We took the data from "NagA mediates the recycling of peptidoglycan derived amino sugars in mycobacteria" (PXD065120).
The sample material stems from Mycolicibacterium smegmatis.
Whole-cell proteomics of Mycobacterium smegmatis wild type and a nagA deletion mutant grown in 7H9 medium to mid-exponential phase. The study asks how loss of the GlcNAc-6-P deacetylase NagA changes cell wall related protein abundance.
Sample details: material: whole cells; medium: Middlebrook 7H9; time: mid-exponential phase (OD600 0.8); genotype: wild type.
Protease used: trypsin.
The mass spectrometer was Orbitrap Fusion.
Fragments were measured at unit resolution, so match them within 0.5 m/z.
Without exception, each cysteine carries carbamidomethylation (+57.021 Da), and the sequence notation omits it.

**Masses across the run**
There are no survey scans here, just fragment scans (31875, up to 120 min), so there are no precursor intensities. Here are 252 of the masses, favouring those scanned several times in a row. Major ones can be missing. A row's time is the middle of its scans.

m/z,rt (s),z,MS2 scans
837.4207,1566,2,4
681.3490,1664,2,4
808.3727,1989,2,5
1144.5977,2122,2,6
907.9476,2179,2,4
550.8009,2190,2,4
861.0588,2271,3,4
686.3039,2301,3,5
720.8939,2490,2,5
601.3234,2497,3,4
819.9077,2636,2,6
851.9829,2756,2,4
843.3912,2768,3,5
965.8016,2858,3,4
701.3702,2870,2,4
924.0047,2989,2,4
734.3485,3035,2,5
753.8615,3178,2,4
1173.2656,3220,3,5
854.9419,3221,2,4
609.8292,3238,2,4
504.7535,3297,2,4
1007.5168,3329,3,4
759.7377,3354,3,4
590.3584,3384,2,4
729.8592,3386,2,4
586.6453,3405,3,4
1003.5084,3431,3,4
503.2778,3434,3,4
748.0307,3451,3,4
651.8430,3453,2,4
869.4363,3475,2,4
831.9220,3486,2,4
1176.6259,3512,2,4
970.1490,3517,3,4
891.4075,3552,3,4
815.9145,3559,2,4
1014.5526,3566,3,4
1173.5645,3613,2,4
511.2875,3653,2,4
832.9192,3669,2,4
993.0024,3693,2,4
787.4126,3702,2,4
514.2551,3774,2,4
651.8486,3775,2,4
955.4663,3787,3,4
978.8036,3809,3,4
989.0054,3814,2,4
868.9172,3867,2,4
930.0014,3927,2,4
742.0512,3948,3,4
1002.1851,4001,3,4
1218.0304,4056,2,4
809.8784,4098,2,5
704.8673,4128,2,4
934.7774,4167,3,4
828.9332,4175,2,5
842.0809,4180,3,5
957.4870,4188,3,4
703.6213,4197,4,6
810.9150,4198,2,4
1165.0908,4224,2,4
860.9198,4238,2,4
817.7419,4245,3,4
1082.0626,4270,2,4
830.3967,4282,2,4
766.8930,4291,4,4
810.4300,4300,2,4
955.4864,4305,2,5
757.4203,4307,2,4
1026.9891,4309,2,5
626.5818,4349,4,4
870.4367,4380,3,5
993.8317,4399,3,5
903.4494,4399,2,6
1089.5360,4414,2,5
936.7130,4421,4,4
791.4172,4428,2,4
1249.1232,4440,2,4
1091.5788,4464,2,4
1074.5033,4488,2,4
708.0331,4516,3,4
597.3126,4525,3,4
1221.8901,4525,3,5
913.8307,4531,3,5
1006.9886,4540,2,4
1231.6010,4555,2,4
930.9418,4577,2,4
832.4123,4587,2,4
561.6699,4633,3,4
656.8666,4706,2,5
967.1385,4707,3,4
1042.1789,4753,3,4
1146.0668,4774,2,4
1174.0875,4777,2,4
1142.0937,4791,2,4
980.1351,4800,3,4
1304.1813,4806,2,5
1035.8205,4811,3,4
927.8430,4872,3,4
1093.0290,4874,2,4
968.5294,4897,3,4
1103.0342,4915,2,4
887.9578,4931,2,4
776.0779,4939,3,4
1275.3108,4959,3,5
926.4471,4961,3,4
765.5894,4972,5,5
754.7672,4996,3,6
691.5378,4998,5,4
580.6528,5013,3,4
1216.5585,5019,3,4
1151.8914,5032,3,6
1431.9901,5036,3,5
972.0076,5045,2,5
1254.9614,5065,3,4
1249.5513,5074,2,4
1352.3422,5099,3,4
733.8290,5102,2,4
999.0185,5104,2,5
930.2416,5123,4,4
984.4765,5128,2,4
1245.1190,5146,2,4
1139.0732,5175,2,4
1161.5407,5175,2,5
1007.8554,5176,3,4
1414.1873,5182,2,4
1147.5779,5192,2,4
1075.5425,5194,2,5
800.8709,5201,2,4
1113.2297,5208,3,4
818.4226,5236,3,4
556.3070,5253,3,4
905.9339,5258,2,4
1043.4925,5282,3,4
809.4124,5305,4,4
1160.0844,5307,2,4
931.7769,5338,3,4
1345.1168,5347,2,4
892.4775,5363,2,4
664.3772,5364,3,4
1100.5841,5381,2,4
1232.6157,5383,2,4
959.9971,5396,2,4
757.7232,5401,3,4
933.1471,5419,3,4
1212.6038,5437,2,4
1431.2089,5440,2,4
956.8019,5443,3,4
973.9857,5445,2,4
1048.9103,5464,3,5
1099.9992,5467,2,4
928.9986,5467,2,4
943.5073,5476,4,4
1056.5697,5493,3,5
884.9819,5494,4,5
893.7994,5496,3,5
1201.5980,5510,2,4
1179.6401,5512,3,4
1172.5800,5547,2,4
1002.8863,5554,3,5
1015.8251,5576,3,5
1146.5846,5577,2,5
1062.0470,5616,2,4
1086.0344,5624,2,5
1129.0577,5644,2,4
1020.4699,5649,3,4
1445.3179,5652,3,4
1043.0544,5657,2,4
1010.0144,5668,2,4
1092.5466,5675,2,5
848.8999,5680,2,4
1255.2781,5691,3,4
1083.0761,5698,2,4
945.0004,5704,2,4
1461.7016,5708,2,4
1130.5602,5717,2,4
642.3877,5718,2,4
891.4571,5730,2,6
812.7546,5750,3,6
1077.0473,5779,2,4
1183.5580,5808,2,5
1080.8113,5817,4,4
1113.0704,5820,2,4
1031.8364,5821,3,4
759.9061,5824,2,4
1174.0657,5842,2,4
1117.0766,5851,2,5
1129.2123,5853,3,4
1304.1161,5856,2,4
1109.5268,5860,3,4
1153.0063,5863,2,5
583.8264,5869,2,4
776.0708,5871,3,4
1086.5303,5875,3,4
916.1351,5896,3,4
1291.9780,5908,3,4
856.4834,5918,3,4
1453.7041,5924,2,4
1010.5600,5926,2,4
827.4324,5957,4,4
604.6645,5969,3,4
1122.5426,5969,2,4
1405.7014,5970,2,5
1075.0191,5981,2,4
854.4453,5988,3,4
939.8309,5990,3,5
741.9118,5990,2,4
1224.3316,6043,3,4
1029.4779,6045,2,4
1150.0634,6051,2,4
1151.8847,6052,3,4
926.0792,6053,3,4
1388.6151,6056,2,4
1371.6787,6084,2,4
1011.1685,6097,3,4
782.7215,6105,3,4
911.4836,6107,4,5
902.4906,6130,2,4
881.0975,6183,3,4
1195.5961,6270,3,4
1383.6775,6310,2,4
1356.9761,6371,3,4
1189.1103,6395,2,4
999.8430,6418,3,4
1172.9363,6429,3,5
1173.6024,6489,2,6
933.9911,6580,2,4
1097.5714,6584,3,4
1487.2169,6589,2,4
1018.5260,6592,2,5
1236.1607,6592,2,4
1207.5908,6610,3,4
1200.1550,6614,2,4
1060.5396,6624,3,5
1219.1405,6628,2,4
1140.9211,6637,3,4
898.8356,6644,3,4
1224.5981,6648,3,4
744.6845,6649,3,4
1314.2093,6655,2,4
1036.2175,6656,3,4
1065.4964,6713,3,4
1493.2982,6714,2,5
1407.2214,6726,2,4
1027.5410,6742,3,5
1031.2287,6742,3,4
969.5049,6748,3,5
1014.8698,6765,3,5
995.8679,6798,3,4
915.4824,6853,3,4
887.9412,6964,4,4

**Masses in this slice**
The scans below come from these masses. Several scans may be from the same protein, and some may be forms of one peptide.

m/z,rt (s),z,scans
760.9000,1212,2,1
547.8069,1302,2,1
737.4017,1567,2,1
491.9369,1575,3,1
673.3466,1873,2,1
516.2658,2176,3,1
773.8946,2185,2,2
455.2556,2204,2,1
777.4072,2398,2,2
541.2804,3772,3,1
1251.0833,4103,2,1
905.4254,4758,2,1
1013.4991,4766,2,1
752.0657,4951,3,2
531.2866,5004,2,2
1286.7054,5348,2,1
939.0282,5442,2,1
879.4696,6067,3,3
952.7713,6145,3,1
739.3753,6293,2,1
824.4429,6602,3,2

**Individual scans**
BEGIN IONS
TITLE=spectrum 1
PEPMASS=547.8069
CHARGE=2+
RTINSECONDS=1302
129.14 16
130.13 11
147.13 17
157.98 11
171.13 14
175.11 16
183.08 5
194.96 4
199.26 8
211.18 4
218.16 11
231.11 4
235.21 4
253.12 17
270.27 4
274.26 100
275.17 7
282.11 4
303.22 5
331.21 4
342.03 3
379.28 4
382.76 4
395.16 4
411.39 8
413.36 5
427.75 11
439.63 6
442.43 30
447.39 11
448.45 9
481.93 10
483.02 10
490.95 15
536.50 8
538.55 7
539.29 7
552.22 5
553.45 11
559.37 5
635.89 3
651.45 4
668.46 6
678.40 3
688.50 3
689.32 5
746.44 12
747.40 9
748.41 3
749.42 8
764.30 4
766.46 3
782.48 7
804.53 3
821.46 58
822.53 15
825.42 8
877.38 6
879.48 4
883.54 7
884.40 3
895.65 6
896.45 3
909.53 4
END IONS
Fragment ions: {"y1": 175.11, "y2": 274.26, "y5": 559.37, "y7": 825.42, "b2": 270.27, "b7": 821.46, "b2-NH3": 253.12, "b6-NH3": 689.32, "a3": 379.28, "a6": 678.40, "b7 M+1": 822.53}
Candidates, best first:
1. LRHEGIDVR	0.99

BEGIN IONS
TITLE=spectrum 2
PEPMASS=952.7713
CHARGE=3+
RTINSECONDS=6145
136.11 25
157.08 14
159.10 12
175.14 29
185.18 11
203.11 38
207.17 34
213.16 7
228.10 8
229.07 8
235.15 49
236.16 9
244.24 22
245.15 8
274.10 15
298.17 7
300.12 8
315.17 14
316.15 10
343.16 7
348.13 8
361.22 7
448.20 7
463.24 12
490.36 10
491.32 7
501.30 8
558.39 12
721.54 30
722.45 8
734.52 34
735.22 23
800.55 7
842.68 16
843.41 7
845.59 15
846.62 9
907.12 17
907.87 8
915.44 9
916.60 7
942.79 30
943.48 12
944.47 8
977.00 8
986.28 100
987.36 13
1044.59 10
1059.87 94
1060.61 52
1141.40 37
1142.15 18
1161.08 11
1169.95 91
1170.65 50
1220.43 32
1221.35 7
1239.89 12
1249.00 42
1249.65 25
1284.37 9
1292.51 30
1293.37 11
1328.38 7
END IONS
Fragment ions: {"y1": 175.14, "y4": 490.36, "y7": 845.59, "y12 2+": 734.52, "y14 2+": 842.68, "y15 2+": 907.12, "y16 2+": 942.79, "y17 2+": 986.28, "y18 2+": 1059.87, "y19 2+": 1141.40, "y20 2+": 1169.95, "y21 2+": 1220.43, "y22 2+": 1249.00, "y23 2+": 1292.51, "b2": 203.11, "b3": 274.10, "b4": 361.22, "y1-H2O": 157.08, "y8-NH3": 943.48, "y17-H2O 2+": 977.00, "b2-H2O": 185.18, "b4-H2O": 343.16, "b6-H2O": 501.30, "b7-H2O": 558.39, "b11 or y9-NH3": 1044.59, "Imm-Y": 136.11, "y7 M+1": 846.62, "y8-NH3 M+1": 944.47}
Candidates, best first:
1. SDASGTGYFSAETDSYRTDLLELAMR	0.99

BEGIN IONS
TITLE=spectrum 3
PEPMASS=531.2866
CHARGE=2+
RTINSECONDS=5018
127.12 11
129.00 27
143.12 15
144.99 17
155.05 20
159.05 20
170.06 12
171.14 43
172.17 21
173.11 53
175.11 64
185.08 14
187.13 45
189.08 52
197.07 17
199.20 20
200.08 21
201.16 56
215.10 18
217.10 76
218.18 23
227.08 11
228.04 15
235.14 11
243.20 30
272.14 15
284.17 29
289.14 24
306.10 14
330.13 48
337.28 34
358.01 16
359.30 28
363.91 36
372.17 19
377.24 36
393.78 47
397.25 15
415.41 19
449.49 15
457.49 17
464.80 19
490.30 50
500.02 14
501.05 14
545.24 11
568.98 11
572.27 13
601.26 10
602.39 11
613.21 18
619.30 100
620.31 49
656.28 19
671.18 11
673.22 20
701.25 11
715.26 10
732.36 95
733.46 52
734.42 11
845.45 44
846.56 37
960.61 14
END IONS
Relative to scan 2, the neutral mass is about 1794.73 Da lighter. Recurring here: scan 2's y1, y4 and y7.
Fragment ions: {"y1": 175.11, "y2": 306.10, "y3": 377.24, "y4": 490.30, "y5": 619.30, "y6": 732.36, "y7": 845.45, "y8": 960.61, "b2": 217.10, "b3": 330.13, "b5": 572.27, "y2-NH3": 289.14, "y5-H2O": 601.26, "a2": 189.08, "y5 M+1": 620.31, "y6 M+1": 733.46}
Candidates, best first:
1. TDLLELAMR	0.99

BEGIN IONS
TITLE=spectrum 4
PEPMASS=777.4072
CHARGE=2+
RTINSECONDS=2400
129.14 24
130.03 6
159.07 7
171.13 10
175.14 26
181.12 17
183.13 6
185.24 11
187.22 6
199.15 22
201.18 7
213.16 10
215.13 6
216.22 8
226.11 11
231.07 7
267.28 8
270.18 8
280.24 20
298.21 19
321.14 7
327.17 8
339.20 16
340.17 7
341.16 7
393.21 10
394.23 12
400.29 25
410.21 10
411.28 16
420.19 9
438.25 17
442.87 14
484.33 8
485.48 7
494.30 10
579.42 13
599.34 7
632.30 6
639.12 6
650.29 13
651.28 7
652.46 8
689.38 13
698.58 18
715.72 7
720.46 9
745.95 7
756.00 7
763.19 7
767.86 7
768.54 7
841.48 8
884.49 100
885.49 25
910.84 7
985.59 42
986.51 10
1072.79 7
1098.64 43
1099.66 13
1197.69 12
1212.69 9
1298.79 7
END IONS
Fragment ions: {"y1": 175.14, "y3": 393.21, "y5": 579.42, "y6": 650.29, "y7 2+": 394.23, "y8": 884.49, "y8 2+": 442.87, "y9": 985.59, "y10": 1098.64, "y11": 1197.69, "y11 2+": 599.34, "y12": 1298.79, "y13 2+": 698.58, "b2": 159.07, "y6-H2O": 632.30, "y9-H2O 2+": 484.33, "y13-H2O 2+": 689.38, "b4-H2O": 339.20, "b5-H2O": 438.25, "b7-H2O": 652.46, "precursor-H2O 2+": 768.54, "y6 M+1": 651.28, "y8 M+1": 885.49, "y9 M+1": 986.51, "y10 M+1": 1099.66}
Candidates, best first:
1. SAPTVLTPHAGEFAR	0.99

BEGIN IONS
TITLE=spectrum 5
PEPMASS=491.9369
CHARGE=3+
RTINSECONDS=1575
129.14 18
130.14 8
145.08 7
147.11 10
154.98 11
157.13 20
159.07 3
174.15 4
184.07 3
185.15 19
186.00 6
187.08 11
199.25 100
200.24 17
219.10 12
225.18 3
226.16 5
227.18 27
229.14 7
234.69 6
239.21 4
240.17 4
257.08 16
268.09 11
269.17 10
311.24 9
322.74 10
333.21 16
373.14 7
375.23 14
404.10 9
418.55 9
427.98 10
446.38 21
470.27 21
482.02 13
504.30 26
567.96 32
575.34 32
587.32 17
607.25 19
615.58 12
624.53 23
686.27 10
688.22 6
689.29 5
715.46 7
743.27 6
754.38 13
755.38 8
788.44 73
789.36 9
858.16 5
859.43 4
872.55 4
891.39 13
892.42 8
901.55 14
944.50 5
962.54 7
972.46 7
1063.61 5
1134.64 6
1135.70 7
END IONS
Fragment ions: {"y1": 147.11, "y3": 333.21, "y4": 470.27, "y5": 607.25, "y6": 754.38, "y7": 891.39, "y7 2+": 446.38, "y8": 962.54, "y8 2+": 482.02, "y9": 1063.61, "y10": 1134.64, "y10 2+": 567.96, "y11 2+": 624.53, "b2": 227.18, "y1-H2O": 129.14, "y8-H2O": 944.50, "a2": 199.25, "y6 M+1": 755.38, "y7 M+1": 892.42}
Candidates, best first:
1. LIIATAHFHHGEK	0.99

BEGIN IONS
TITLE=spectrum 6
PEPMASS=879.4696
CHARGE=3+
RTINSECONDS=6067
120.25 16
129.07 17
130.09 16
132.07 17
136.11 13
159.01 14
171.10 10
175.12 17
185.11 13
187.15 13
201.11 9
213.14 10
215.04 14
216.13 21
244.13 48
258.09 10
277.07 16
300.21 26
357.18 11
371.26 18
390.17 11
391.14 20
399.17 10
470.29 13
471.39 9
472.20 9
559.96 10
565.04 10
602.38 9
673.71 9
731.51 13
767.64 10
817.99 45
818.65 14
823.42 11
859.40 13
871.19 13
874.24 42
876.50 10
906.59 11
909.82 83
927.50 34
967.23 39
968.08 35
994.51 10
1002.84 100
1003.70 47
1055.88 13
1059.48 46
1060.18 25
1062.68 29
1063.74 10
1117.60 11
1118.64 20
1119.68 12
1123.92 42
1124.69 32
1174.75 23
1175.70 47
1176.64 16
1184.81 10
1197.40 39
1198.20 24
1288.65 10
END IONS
Fragment ions: {"y1": 175.12, "y5 2+": 300.21, "y9": 1062.68, "y13 2+": 731.51, "y16 2+": 874.24, "y17 2+": 909.82, "y18 2+": 967.23, "y19 2+": 1002.84, "y20 2+": 1059.48, "y21 2+": 1123.92, "y22 2+": 1197.40, "b2": 244.13, "b3": 391.14, "b21 2+": 1118.64, "b20-H2O 2+": 1060.18, "a2": 216.13, "Imm-F": 120.25, "Imm-W": 159.01, "y9 M+1": 1063.74}
Candidates, best first:
1. GWFELADAITAAGRDPQTHVVILR	0.99

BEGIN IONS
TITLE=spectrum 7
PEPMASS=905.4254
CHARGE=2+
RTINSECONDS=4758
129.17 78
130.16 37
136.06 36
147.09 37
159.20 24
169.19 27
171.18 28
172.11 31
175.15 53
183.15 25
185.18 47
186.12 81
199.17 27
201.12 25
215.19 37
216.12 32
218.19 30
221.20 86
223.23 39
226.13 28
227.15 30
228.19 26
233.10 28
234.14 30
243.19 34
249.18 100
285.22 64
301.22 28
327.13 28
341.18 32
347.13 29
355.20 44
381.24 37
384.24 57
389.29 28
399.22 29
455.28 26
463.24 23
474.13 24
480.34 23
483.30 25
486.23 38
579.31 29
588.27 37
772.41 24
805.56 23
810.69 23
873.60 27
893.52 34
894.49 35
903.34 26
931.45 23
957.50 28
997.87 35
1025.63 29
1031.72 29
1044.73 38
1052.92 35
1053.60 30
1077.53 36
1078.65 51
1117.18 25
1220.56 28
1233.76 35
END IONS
Fragment ions: {"y1": 175.15, "y5": 588.27, "y7": 772.41, "y8": 873.60, "y10": 1077.53, "b3": 389.29, "b4-NH3": 486.23, "a2": 233.10}
Candidates, best first:
1. EMQNTEGFTALIDANR	0.90

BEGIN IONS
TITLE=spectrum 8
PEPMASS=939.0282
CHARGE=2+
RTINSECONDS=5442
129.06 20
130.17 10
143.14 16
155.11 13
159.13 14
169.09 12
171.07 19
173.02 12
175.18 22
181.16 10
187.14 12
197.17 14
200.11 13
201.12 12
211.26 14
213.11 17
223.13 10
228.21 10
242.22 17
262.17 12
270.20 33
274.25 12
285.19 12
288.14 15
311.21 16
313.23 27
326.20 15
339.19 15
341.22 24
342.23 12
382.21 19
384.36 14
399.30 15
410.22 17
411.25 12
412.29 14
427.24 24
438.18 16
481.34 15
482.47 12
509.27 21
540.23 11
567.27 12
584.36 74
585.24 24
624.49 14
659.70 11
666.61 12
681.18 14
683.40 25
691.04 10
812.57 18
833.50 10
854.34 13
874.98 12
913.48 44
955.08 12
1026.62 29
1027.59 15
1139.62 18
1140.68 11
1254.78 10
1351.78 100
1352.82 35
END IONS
Fragment ions: {"y1": 175.18, "y2": 274.25, "y6": 584.36, "y7": 683.40, "y8": 812.57, "y9": 913.48, "y10": 1026.62, "y11": 1139.62, "y12": 1254.78, "y13": 1351.78, "b2": 171.07, "b3": 270.20, "b4": 341.22, "b5": 412.29, "b6-NH3": 509.27, "b9-H2O": 833.50, "a2": 143.14, "a3": 242.22, "a4": 313.23, "a5": 384.36, "y6 M+1": 585.24, "y10 M+1": 1027.59, "y11 M+1": 1140.68, "y13 M+1": 1352.82}
Candidates, best first:
1. GLVAANPDLLTEVPGGVVR	0.99

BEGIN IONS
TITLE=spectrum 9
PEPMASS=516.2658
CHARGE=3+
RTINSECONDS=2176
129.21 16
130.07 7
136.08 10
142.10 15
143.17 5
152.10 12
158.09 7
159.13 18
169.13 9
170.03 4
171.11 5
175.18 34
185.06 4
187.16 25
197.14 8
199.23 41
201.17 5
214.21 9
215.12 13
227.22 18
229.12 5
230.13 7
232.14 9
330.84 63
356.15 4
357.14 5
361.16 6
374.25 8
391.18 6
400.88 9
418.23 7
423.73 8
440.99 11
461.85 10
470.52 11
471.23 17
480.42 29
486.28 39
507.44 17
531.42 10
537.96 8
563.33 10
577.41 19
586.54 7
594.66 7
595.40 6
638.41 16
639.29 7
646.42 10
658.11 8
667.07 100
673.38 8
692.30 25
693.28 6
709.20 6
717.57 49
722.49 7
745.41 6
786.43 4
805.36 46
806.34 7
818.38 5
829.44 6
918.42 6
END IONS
Fragment ions: {"y1": 175.18, "y3": 391.18, "y5 2+": 330.84, "y7 2+": 423.73, "y8 2+": 480.42, "y9 2+": 537.96, "y11 2+": 638.41, "y12 2+": 667.07, "y13 2+": 717.57, "b2": 215.12, "y1-NH3": 158.09, "y3-NH3": 374.25, "y8-H2O 2+": 471.23, "b2-H2O": 197.14, "a2": 187.16}
Candidates, best first:
1. LTGSNDLADLRTDR	0.99

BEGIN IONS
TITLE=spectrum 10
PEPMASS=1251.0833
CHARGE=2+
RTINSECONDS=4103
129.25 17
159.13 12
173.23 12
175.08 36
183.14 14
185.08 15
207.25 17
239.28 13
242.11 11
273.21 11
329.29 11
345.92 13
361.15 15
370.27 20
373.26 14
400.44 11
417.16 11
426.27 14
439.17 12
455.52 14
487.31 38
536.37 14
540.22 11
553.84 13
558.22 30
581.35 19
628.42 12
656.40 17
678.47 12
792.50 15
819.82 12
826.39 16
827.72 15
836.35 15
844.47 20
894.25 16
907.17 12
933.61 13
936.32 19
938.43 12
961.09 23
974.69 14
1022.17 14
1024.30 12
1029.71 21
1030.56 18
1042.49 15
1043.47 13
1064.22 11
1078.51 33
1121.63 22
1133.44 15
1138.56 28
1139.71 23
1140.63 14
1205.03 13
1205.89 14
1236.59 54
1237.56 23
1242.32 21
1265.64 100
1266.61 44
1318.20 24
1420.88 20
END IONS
Fragment ions: {"y1": 175.08, "y4": 487.31, "y10": 1265.64, "y17 2+": 961.09, "y18 2+": 1029.71, "y19 2+": 1078.51, "b2": 173.23, "b6": 581.35, "b7": 678.47, "b9": 792.50, "b13": 1236.59, "b3-H2O": 242.11, "b5-H2O": 426.27, "b12 or y20 2+": 1121.63, "precursor-H2O 2+": 1242.32, "Imm-W": 159.13, "b13 M+1": 1237.56, "y10 M+1": 1266.61}
Candidates, best first:
1. TASSPHPGGTEVDPGHWWDALQR	0.99

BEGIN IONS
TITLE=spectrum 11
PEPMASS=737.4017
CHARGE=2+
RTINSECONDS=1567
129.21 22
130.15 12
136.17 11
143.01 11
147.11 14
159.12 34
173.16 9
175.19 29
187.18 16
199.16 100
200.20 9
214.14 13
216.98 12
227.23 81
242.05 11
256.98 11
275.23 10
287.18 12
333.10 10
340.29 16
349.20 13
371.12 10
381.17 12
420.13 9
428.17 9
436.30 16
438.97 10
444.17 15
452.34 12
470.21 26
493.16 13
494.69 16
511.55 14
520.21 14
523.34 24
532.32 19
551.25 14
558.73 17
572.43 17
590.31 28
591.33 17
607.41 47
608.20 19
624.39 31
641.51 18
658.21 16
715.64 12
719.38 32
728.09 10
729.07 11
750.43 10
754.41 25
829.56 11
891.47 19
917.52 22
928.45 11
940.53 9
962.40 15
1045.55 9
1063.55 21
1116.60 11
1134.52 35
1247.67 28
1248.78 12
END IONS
Same neutral mass as scan 5, at another charge and at about the same time. Recurring here: that scan's y4, y5, y6, y7, y8, y9, y10 and y11 2+.
Fragment ions: {"y1": 147.11, "y3": 333.10, "y4": 470.21, "y5": 607.41, "y6": 754.41, "y7": 891.47, "y8": 962.40, "y9": 1063.55, "y9 2+": 532.32, "y10": 1134.52, "y11": 1247.67, "y11 2+": 624.39, "b2": 227.23, "b3": 340.29, "y1-H2O": 129.21, "y5-NH3": 590.31, "y9-H2O": 1045.55, "y10-H2O": 1116.60, "a2": 199.16, "y11 M+1": 1248.78}
Candidates, best first:
1. LIIATAHFHHGEK	0.99

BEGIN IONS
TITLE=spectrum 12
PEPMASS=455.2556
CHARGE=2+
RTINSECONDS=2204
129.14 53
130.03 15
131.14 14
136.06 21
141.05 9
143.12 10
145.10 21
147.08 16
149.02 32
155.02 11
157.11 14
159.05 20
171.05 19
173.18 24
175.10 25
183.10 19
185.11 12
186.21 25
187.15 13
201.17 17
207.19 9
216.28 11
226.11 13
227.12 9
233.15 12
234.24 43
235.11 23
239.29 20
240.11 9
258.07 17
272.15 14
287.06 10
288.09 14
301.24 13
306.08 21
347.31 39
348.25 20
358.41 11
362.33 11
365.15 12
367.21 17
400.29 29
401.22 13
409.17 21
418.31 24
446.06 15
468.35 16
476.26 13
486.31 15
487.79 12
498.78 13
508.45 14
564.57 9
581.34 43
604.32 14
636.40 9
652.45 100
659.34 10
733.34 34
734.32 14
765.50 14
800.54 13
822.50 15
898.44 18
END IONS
Fragment ions: {"y1": 147.08, "y2": 234.24, "y3": 347.31, "y4": 418.31, "y5": 581.34, "y6": 652.45, "y7": 765.50, "y8": 822.50, "b2": 145.10, "b3": 258.07, "y1-H2O": 129.14, "y4-H2O": 400.29, "Imm-Y": 136.06}
Candidates, best first:
1. SGIAYALSK	0.99

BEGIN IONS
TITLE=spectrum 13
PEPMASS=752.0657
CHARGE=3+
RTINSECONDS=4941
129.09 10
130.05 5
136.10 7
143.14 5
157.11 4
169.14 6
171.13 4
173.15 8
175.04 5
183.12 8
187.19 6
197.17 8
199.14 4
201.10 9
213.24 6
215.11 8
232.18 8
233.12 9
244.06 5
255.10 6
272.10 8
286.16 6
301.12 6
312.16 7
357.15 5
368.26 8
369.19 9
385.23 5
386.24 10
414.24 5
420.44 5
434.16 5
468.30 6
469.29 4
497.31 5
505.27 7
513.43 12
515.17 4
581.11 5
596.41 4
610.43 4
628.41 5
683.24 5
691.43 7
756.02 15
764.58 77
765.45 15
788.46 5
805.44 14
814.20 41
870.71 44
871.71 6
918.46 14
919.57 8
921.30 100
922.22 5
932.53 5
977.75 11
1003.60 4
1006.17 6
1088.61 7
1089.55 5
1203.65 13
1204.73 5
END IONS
Fragment ions: {"y1": 175.04, "y2": 272.10, "y3": 385.23, "y5": 596.41, "y6": 683.24, "y7 2+": 420.44, "y9 2+": 513.43, "y13 2+": 764.58, "y14 2+": 814.20, "y15 2+": 870.71, "y16 2+": 921.30, "y17 2+": 977.75, "y18 2+": 1006.17, "b2": 129.09, "b3": 244.06, "b4": 301.12, "b5": 414.24, "b6": 515.17, "b7": 628.41, "y1-H2O": 157.11, "y2-NH3": 255.10, "y3-NH3": 368.26, "b6-H2O": 497.31, "a5": 386.24, "Imm-Y": 136.10}
Candidates, best first:
1. GADGLTLVPYLEGERSPNLPR	0.99

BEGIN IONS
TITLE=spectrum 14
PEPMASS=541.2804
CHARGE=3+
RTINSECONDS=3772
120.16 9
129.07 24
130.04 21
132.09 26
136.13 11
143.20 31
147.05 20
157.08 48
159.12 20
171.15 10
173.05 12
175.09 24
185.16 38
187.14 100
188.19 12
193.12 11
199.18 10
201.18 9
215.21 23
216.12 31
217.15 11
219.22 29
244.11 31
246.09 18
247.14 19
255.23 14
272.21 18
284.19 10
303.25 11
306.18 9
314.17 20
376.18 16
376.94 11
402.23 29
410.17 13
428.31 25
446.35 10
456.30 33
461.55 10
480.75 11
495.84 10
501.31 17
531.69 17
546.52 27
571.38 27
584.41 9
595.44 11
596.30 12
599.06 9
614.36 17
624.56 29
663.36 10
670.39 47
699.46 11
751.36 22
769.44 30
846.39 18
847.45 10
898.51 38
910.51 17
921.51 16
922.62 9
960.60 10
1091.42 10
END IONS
Fragment ions: {"y1": 175.09, "y4": 428.31, "y6": 614.36, "y7": 751.36, "y9": 921.51, "y9 2+": 461.55, "y11": 1091.42, "y11 2+": 546.52, "y13 2+": 624.56, "b2": 244.11, "y1-H2O": 157.08, "y3-NH3": 314.17, "y4-H2O": 410.17, "b10-H2O 2+": 495.84, "a2": 216.12, "y6-H2O or y12 2+": 596.30, "Imm-W": 159.12, "y9 M+1": 922.62}
Candidates, best first:
1. GWMGVGLGIHGEPGVR	0.99

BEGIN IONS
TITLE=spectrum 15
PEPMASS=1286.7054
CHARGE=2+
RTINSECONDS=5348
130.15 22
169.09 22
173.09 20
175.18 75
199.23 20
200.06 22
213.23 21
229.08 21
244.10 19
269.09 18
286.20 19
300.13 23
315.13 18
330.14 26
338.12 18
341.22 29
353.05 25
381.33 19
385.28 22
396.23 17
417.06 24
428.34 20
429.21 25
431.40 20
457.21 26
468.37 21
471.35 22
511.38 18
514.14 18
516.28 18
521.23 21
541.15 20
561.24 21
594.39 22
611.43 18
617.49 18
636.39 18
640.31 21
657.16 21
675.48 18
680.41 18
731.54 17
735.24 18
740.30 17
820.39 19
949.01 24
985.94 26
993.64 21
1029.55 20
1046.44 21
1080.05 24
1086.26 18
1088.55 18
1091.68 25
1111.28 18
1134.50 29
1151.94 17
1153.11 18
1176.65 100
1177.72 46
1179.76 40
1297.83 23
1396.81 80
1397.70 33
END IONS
Fragment ions: {"y1": 175.18, "y8": 820.39, "y13": 1297.83, "y14": 1396.81, "b4": 353.05, "b11": 1176.65, "y2-NH3": 229.08, "y3-NH3": 300.13, "y7-NH3 or y13-H2O 2+": 640.31, "b11 M+1": 1177.72, "y14 M+1": 1397.70}
Candidates, best first:
1. IAPAIWGRPVDVPPPGEYVALGAAR	0.90

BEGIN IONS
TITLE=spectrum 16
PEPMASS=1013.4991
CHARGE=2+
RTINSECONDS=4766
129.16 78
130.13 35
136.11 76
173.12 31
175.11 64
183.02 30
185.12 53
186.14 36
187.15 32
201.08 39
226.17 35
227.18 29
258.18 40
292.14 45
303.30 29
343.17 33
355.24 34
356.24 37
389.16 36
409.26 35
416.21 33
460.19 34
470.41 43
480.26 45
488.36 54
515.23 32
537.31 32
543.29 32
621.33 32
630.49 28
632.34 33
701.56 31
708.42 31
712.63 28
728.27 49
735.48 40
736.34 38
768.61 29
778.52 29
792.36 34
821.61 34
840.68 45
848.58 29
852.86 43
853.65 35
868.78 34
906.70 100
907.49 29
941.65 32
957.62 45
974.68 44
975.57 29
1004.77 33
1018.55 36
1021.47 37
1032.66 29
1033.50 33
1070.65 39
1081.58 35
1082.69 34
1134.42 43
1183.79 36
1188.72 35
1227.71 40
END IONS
Fragment ions: {"y1": 175.11, "y3": 409.26, "y4": 480.26, "y7": 735.48, "y8": 792.36, "y10": 1021.47, "y11": 1134.42, "b2": 129.16, "b3": 292.14, "precursor-H2O 2+": 1004.77, "Imm-Y": 136.11}
Candidates, best first:
1. AGYLTGTDILNDGGVVASM[Oxidation]R	0.99

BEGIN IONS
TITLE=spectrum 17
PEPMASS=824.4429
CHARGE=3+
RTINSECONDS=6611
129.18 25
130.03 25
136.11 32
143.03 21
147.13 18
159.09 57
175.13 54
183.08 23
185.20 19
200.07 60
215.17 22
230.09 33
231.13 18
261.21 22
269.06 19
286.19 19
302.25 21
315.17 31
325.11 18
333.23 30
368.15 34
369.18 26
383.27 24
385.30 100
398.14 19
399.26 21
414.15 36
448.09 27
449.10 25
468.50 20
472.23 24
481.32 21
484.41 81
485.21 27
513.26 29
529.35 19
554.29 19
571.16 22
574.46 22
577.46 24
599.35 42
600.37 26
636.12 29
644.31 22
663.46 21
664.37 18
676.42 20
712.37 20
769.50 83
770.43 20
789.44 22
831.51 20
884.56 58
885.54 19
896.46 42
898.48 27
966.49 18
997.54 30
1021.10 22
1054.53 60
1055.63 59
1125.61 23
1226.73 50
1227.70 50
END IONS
Fragment ions: {"y1": 175.13, "y3": 385.30, "y4": 484.41, "y5": 599.35, "y6": 712.37, "y7": 769.50, "y8": 884.56, "y9": 997.54, "y10": 1054.53, "y11": 1125.61, "y12": 1226.73, "y13 2+": 663.46, "y18 2+": 898.48, "b2": 200.07, "b4": 414.15, "b5": 513.26, "b6": 676.42, "b2-NH3": 183.08, "Imm-Y": 136.11, "y4 M+1": 485.21, "y7 M+1": 770.43, "y8 M+1": 885.54}
Candidates, best first:
1. AQVDVYTLANAVTAGLDGLDVPLR	0.99

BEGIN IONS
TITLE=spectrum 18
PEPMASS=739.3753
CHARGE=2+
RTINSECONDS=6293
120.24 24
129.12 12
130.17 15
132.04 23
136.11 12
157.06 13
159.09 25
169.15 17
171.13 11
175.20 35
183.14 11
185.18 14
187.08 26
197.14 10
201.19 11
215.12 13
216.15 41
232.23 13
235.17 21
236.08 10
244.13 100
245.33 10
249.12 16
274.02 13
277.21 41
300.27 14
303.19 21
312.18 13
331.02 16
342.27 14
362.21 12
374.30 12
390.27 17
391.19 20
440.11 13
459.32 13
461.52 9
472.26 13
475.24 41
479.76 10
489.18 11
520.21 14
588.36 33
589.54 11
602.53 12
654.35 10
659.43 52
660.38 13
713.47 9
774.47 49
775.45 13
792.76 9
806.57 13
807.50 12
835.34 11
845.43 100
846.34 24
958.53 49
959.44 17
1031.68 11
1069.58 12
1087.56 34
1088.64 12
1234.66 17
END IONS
Against scan 6, the neutral mass is about 1158.65 Da lighter. Shared peaks include scan 6's b2, b3 and y1. Moved by the same mass, divided by the ion's charge: that scan's y20 2+ to 479.76 (y10 2+ here).
Fragment ions: {"y1": 175.20, "y2": 232.23, "y3": 303.19, "y4": 374.30, "y5": 475.24, "y6": 588.36, "y7": 659.43, "y8": 774.47, "y9": 845.43, "y10": 958.53, "y10 2+": 479.76, "y11": 1087.56, "y12": 1234.66, "b2": 244.13, "b3": 391.19, "b4": 520.21, "y1-H2O": 157.06, "y2-NH3": 215.12, "y11-H2O": 1069.58, "a2": 216.15, "Imm-F": 120.24, "Imm-W": 159.09, "y6 M+1": 589.54, "y7 M+1": 660.38, "y8 M+1": 775.45, "y9 M+1": 846.34, "y10 M+1": 959.44, "y11 M+1": 1088.64}
Candidates, best first:
1. GWFELADAITAAGR	0.99

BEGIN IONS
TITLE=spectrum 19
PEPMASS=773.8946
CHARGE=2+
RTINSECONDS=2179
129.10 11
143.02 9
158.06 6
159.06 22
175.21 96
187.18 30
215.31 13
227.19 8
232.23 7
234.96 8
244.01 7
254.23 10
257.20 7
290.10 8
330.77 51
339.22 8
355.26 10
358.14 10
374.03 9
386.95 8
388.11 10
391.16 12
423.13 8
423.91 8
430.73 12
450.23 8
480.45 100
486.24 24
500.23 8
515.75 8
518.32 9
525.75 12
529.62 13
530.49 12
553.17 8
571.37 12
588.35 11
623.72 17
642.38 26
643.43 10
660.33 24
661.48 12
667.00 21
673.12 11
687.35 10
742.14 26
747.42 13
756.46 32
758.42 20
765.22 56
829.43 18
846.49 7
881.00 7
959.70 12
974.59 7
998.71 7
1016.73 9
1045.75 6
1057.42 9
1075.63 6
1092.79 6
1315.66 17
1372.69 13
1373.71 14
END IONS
The same neutral mass as scan 9, at another charge and at about the same time. Recurring here: that scan's b2, y1, y3, y7 2+, y8 2+ and y12 2+.
Fragment ions: {"y1": 175.21, "y2": 290.10, "y3": 391.16, "y5": 660.33, "y7": 846.49, "y7 2+": 423.91, "y8": 959.70, "y8 2+": 480.45, "y12 2+": 667.00, "b2": 215.31, "b6": 588.35, "b13": 1372.69, "y1-NH3": 158.06, "y5-H2O": 642.38, "y6-NH3": 758.42, "y7-NH3": 829.43, "y12-NH3": 1315.66, "b3-H2O": 254.23, "b6-NH3": 571.37, "a2": 187.18, "a3": 244.01, "precursor-H2O 2+": 765.22, "y5-H2O M+1": 643.43, "y5 M+1": 661.48}
Candidates, best first:
1. LTGSNDLADLRTDR	0.99

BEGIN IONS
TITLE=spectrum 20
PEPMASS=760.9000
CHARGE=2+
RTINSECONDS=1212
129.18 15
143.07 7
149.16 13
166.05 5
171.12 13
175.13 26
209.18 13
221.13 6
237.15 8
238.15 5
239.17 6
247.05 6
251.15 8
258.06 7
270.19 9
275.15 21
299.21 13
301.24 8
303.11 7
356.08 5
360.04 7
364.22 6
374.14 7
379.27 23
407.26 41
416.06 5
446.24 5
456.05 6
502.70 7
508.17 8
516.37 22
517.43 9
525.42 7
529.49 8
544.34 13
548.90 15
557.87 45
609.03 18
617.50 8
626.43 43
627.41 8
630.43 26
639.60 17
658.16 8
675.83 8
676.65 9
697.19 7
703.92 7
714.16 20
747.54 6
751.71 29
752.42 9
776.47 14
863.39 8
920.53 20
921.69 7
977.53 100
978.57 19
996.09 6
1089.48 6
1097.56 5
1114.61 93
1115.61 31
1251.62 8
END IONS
Fragment ions: {"y1": 175.13, "y4": 446.24, "y8": 776.47, "y9": 863.39, "y10": 920.53, "y11": 977.53, "y12": 1114.61, "y12 2+": 557.87, "y13": 1251.62, "y13 2+": 626.43, "y14 2+": 675.83, "b2": 171.12, "b3": 270.19, "b4": 407.26, "b5": 544.34, "y12-NH3": 1097.56, "y12-H2O 2+": 548.90, "a2": 143.07, "a4": 379.27, "a5": 516.37, "a7": 630.43, "b14 2+ or y13-H2O 2+": 617.50, "y10 M+1": 921.69, "y11 M+1": 978.57, "y12 M+1": 1115.61}
Candidates, best first:
1. AVVHHGGSGTTAASLR	0.50
2. GIVHHGGSGTTAASLR	0.45
More than one sequence is compatible with the scan.

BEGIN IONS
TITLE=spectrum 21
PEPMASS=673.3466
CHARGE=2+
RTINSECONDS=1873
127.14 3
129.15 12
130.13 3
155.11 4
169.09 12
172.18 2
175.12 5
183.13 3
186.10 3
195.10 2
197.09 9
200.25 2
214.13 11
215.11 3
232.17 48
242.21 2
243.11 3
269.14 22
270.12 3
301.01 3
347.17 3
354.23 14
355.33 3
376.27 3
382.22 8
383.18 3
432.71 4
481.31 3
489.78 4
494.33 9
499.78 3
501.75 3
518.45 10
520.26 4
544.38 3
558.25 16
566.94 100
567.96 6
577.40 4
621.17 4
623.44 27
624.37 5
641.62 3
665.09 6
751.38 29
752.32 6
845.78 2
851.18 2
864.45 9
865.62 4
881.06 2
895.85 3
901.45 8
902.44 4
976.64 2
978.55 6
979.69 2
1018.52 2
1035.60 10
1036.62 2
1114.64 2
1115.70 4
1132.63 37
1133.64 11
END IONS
Fragment ions: {"y1": 175.12, "y2": 232.17, "y3": 347.17, "y4": 494.33, "y5": 623.44, "y6": 751.38, "y6 2+": 376.27, "y7": 864.45, "y8": 978.55, "y8 2+": 489.78, "y9": 1035.60, "y9 2+": 518.45, "y10": 1132.63, "y10 2+": 566.94, "b2": 214.13, "y9-NH3": 1018.52, "b2-NH3": 197.09, "b6-H2O": 577.40, "a2": 186.10, "y5 M+1": 624.37, "y6 M+1": 752.32, "y7 M+1": 865.62, "y8 M+1": 979.69, "y9 M+1": 1036.62, "y10 M+1": 1133.64}
Candidates, best first:
1. VNPGNIKEFDGR	0.99

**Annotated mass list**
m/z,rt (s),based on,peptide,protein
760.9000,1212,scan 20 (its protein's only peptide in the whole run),AVVHHGGSGTTAASLR (uncertain),"gtf3, if the peptide is right (rests on one peptide)"
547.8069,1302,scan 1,LRHEGIDVR,lerK
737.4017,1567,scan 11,LIIATAHFHHGEK,"Universal stress protein family protein, putative (A0QXH9)"
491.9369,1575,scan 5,LIIATAHFHHGEK,"Universal stress protein family protein, putative (A0QXH9)"
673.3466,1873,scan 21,VNPGNIKEFDGR,ispG
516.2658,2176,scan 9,LTGSNDLADLRTDR,xylB
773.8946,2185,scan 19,LTGSNDLADLRTDR,xylB
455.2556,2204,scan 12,SGIAYALSK,Short-chain dehydrogenase/reductase SDR (I7FVG4)
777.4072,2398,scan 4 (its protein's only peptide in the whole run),SAPTVLTPHAGEFAR,nnrE (rests on one peptide)
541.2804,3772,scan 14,GWMGVGLGIHGEPGVR,lerK
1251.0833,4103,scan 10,TASSPHPGGTEVDPGHWWDALQR,xylB
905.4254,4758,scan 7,EMQNTEGFTALIDANR,echA20
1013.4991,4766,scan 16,AGYLTGTDILNDGGVVASM[Oxidation]R,Short-chain dehydrogenase/reductase SDR (I7FVG4)
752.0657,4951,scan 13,GADGLTLVPYLEGERSPNLPR,xylB
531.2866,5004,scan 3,TDLLELAMR,xylB
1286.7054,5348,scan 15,IAPAIWGRPVDVPPPGEYVALGAAR,xylB
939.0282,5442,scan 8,GLVAANPDLLTEVPGGVVR,lerK
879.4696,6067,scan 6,GWFELADAITAAGRDPQTHVVILR,echA20
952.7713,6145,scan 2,SDASGTGYFSAETDSYRTDLLELAMR,xylB
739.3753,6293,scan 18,GWFELADAITAAGR,echA20
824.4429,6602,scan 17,AQVDVYTLANAVTAGLDGLDVPLR,ispG

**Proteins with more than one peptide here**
- Scans 1, 8 and 14: 3 peptides of L-erythrulose 1-kinase (lerK, A0R758). These scans cover residues 18-36, 119-127 and 208-223 of its 571 residues.
- Scans 2, 3, 9, 10, 13, 15 and 19: 6 peptides of Xylulose kinase (xylB, I7G1I7). These scans cover residues 29-51, 157-196, 314-334 and 396-420 of its 465 residues.
- Scans 6, 7 and 18: 3 peptides of Enoyl-CoA hydratase/isomerase (echA20, I7FTS8). These scans cover residues 29-52 and 66-81 of its 251 residues.
- Scans 12 and 16: 2 peptides of Short-chain dehydrogenase/reductase SDR (MSMEI_6482, I7FVG4). These scans cover residues 170-178 and 250-269 of its 281 residues.
- Scans 17 and 21: 2 peptides of 4-hydroxy-3-methylbut-2-en-1-yl diphosphate synthase (flavodoxin) (ispG, I7G6W8). These scans cover residues 117-128 and 287-310 of its 388 residues.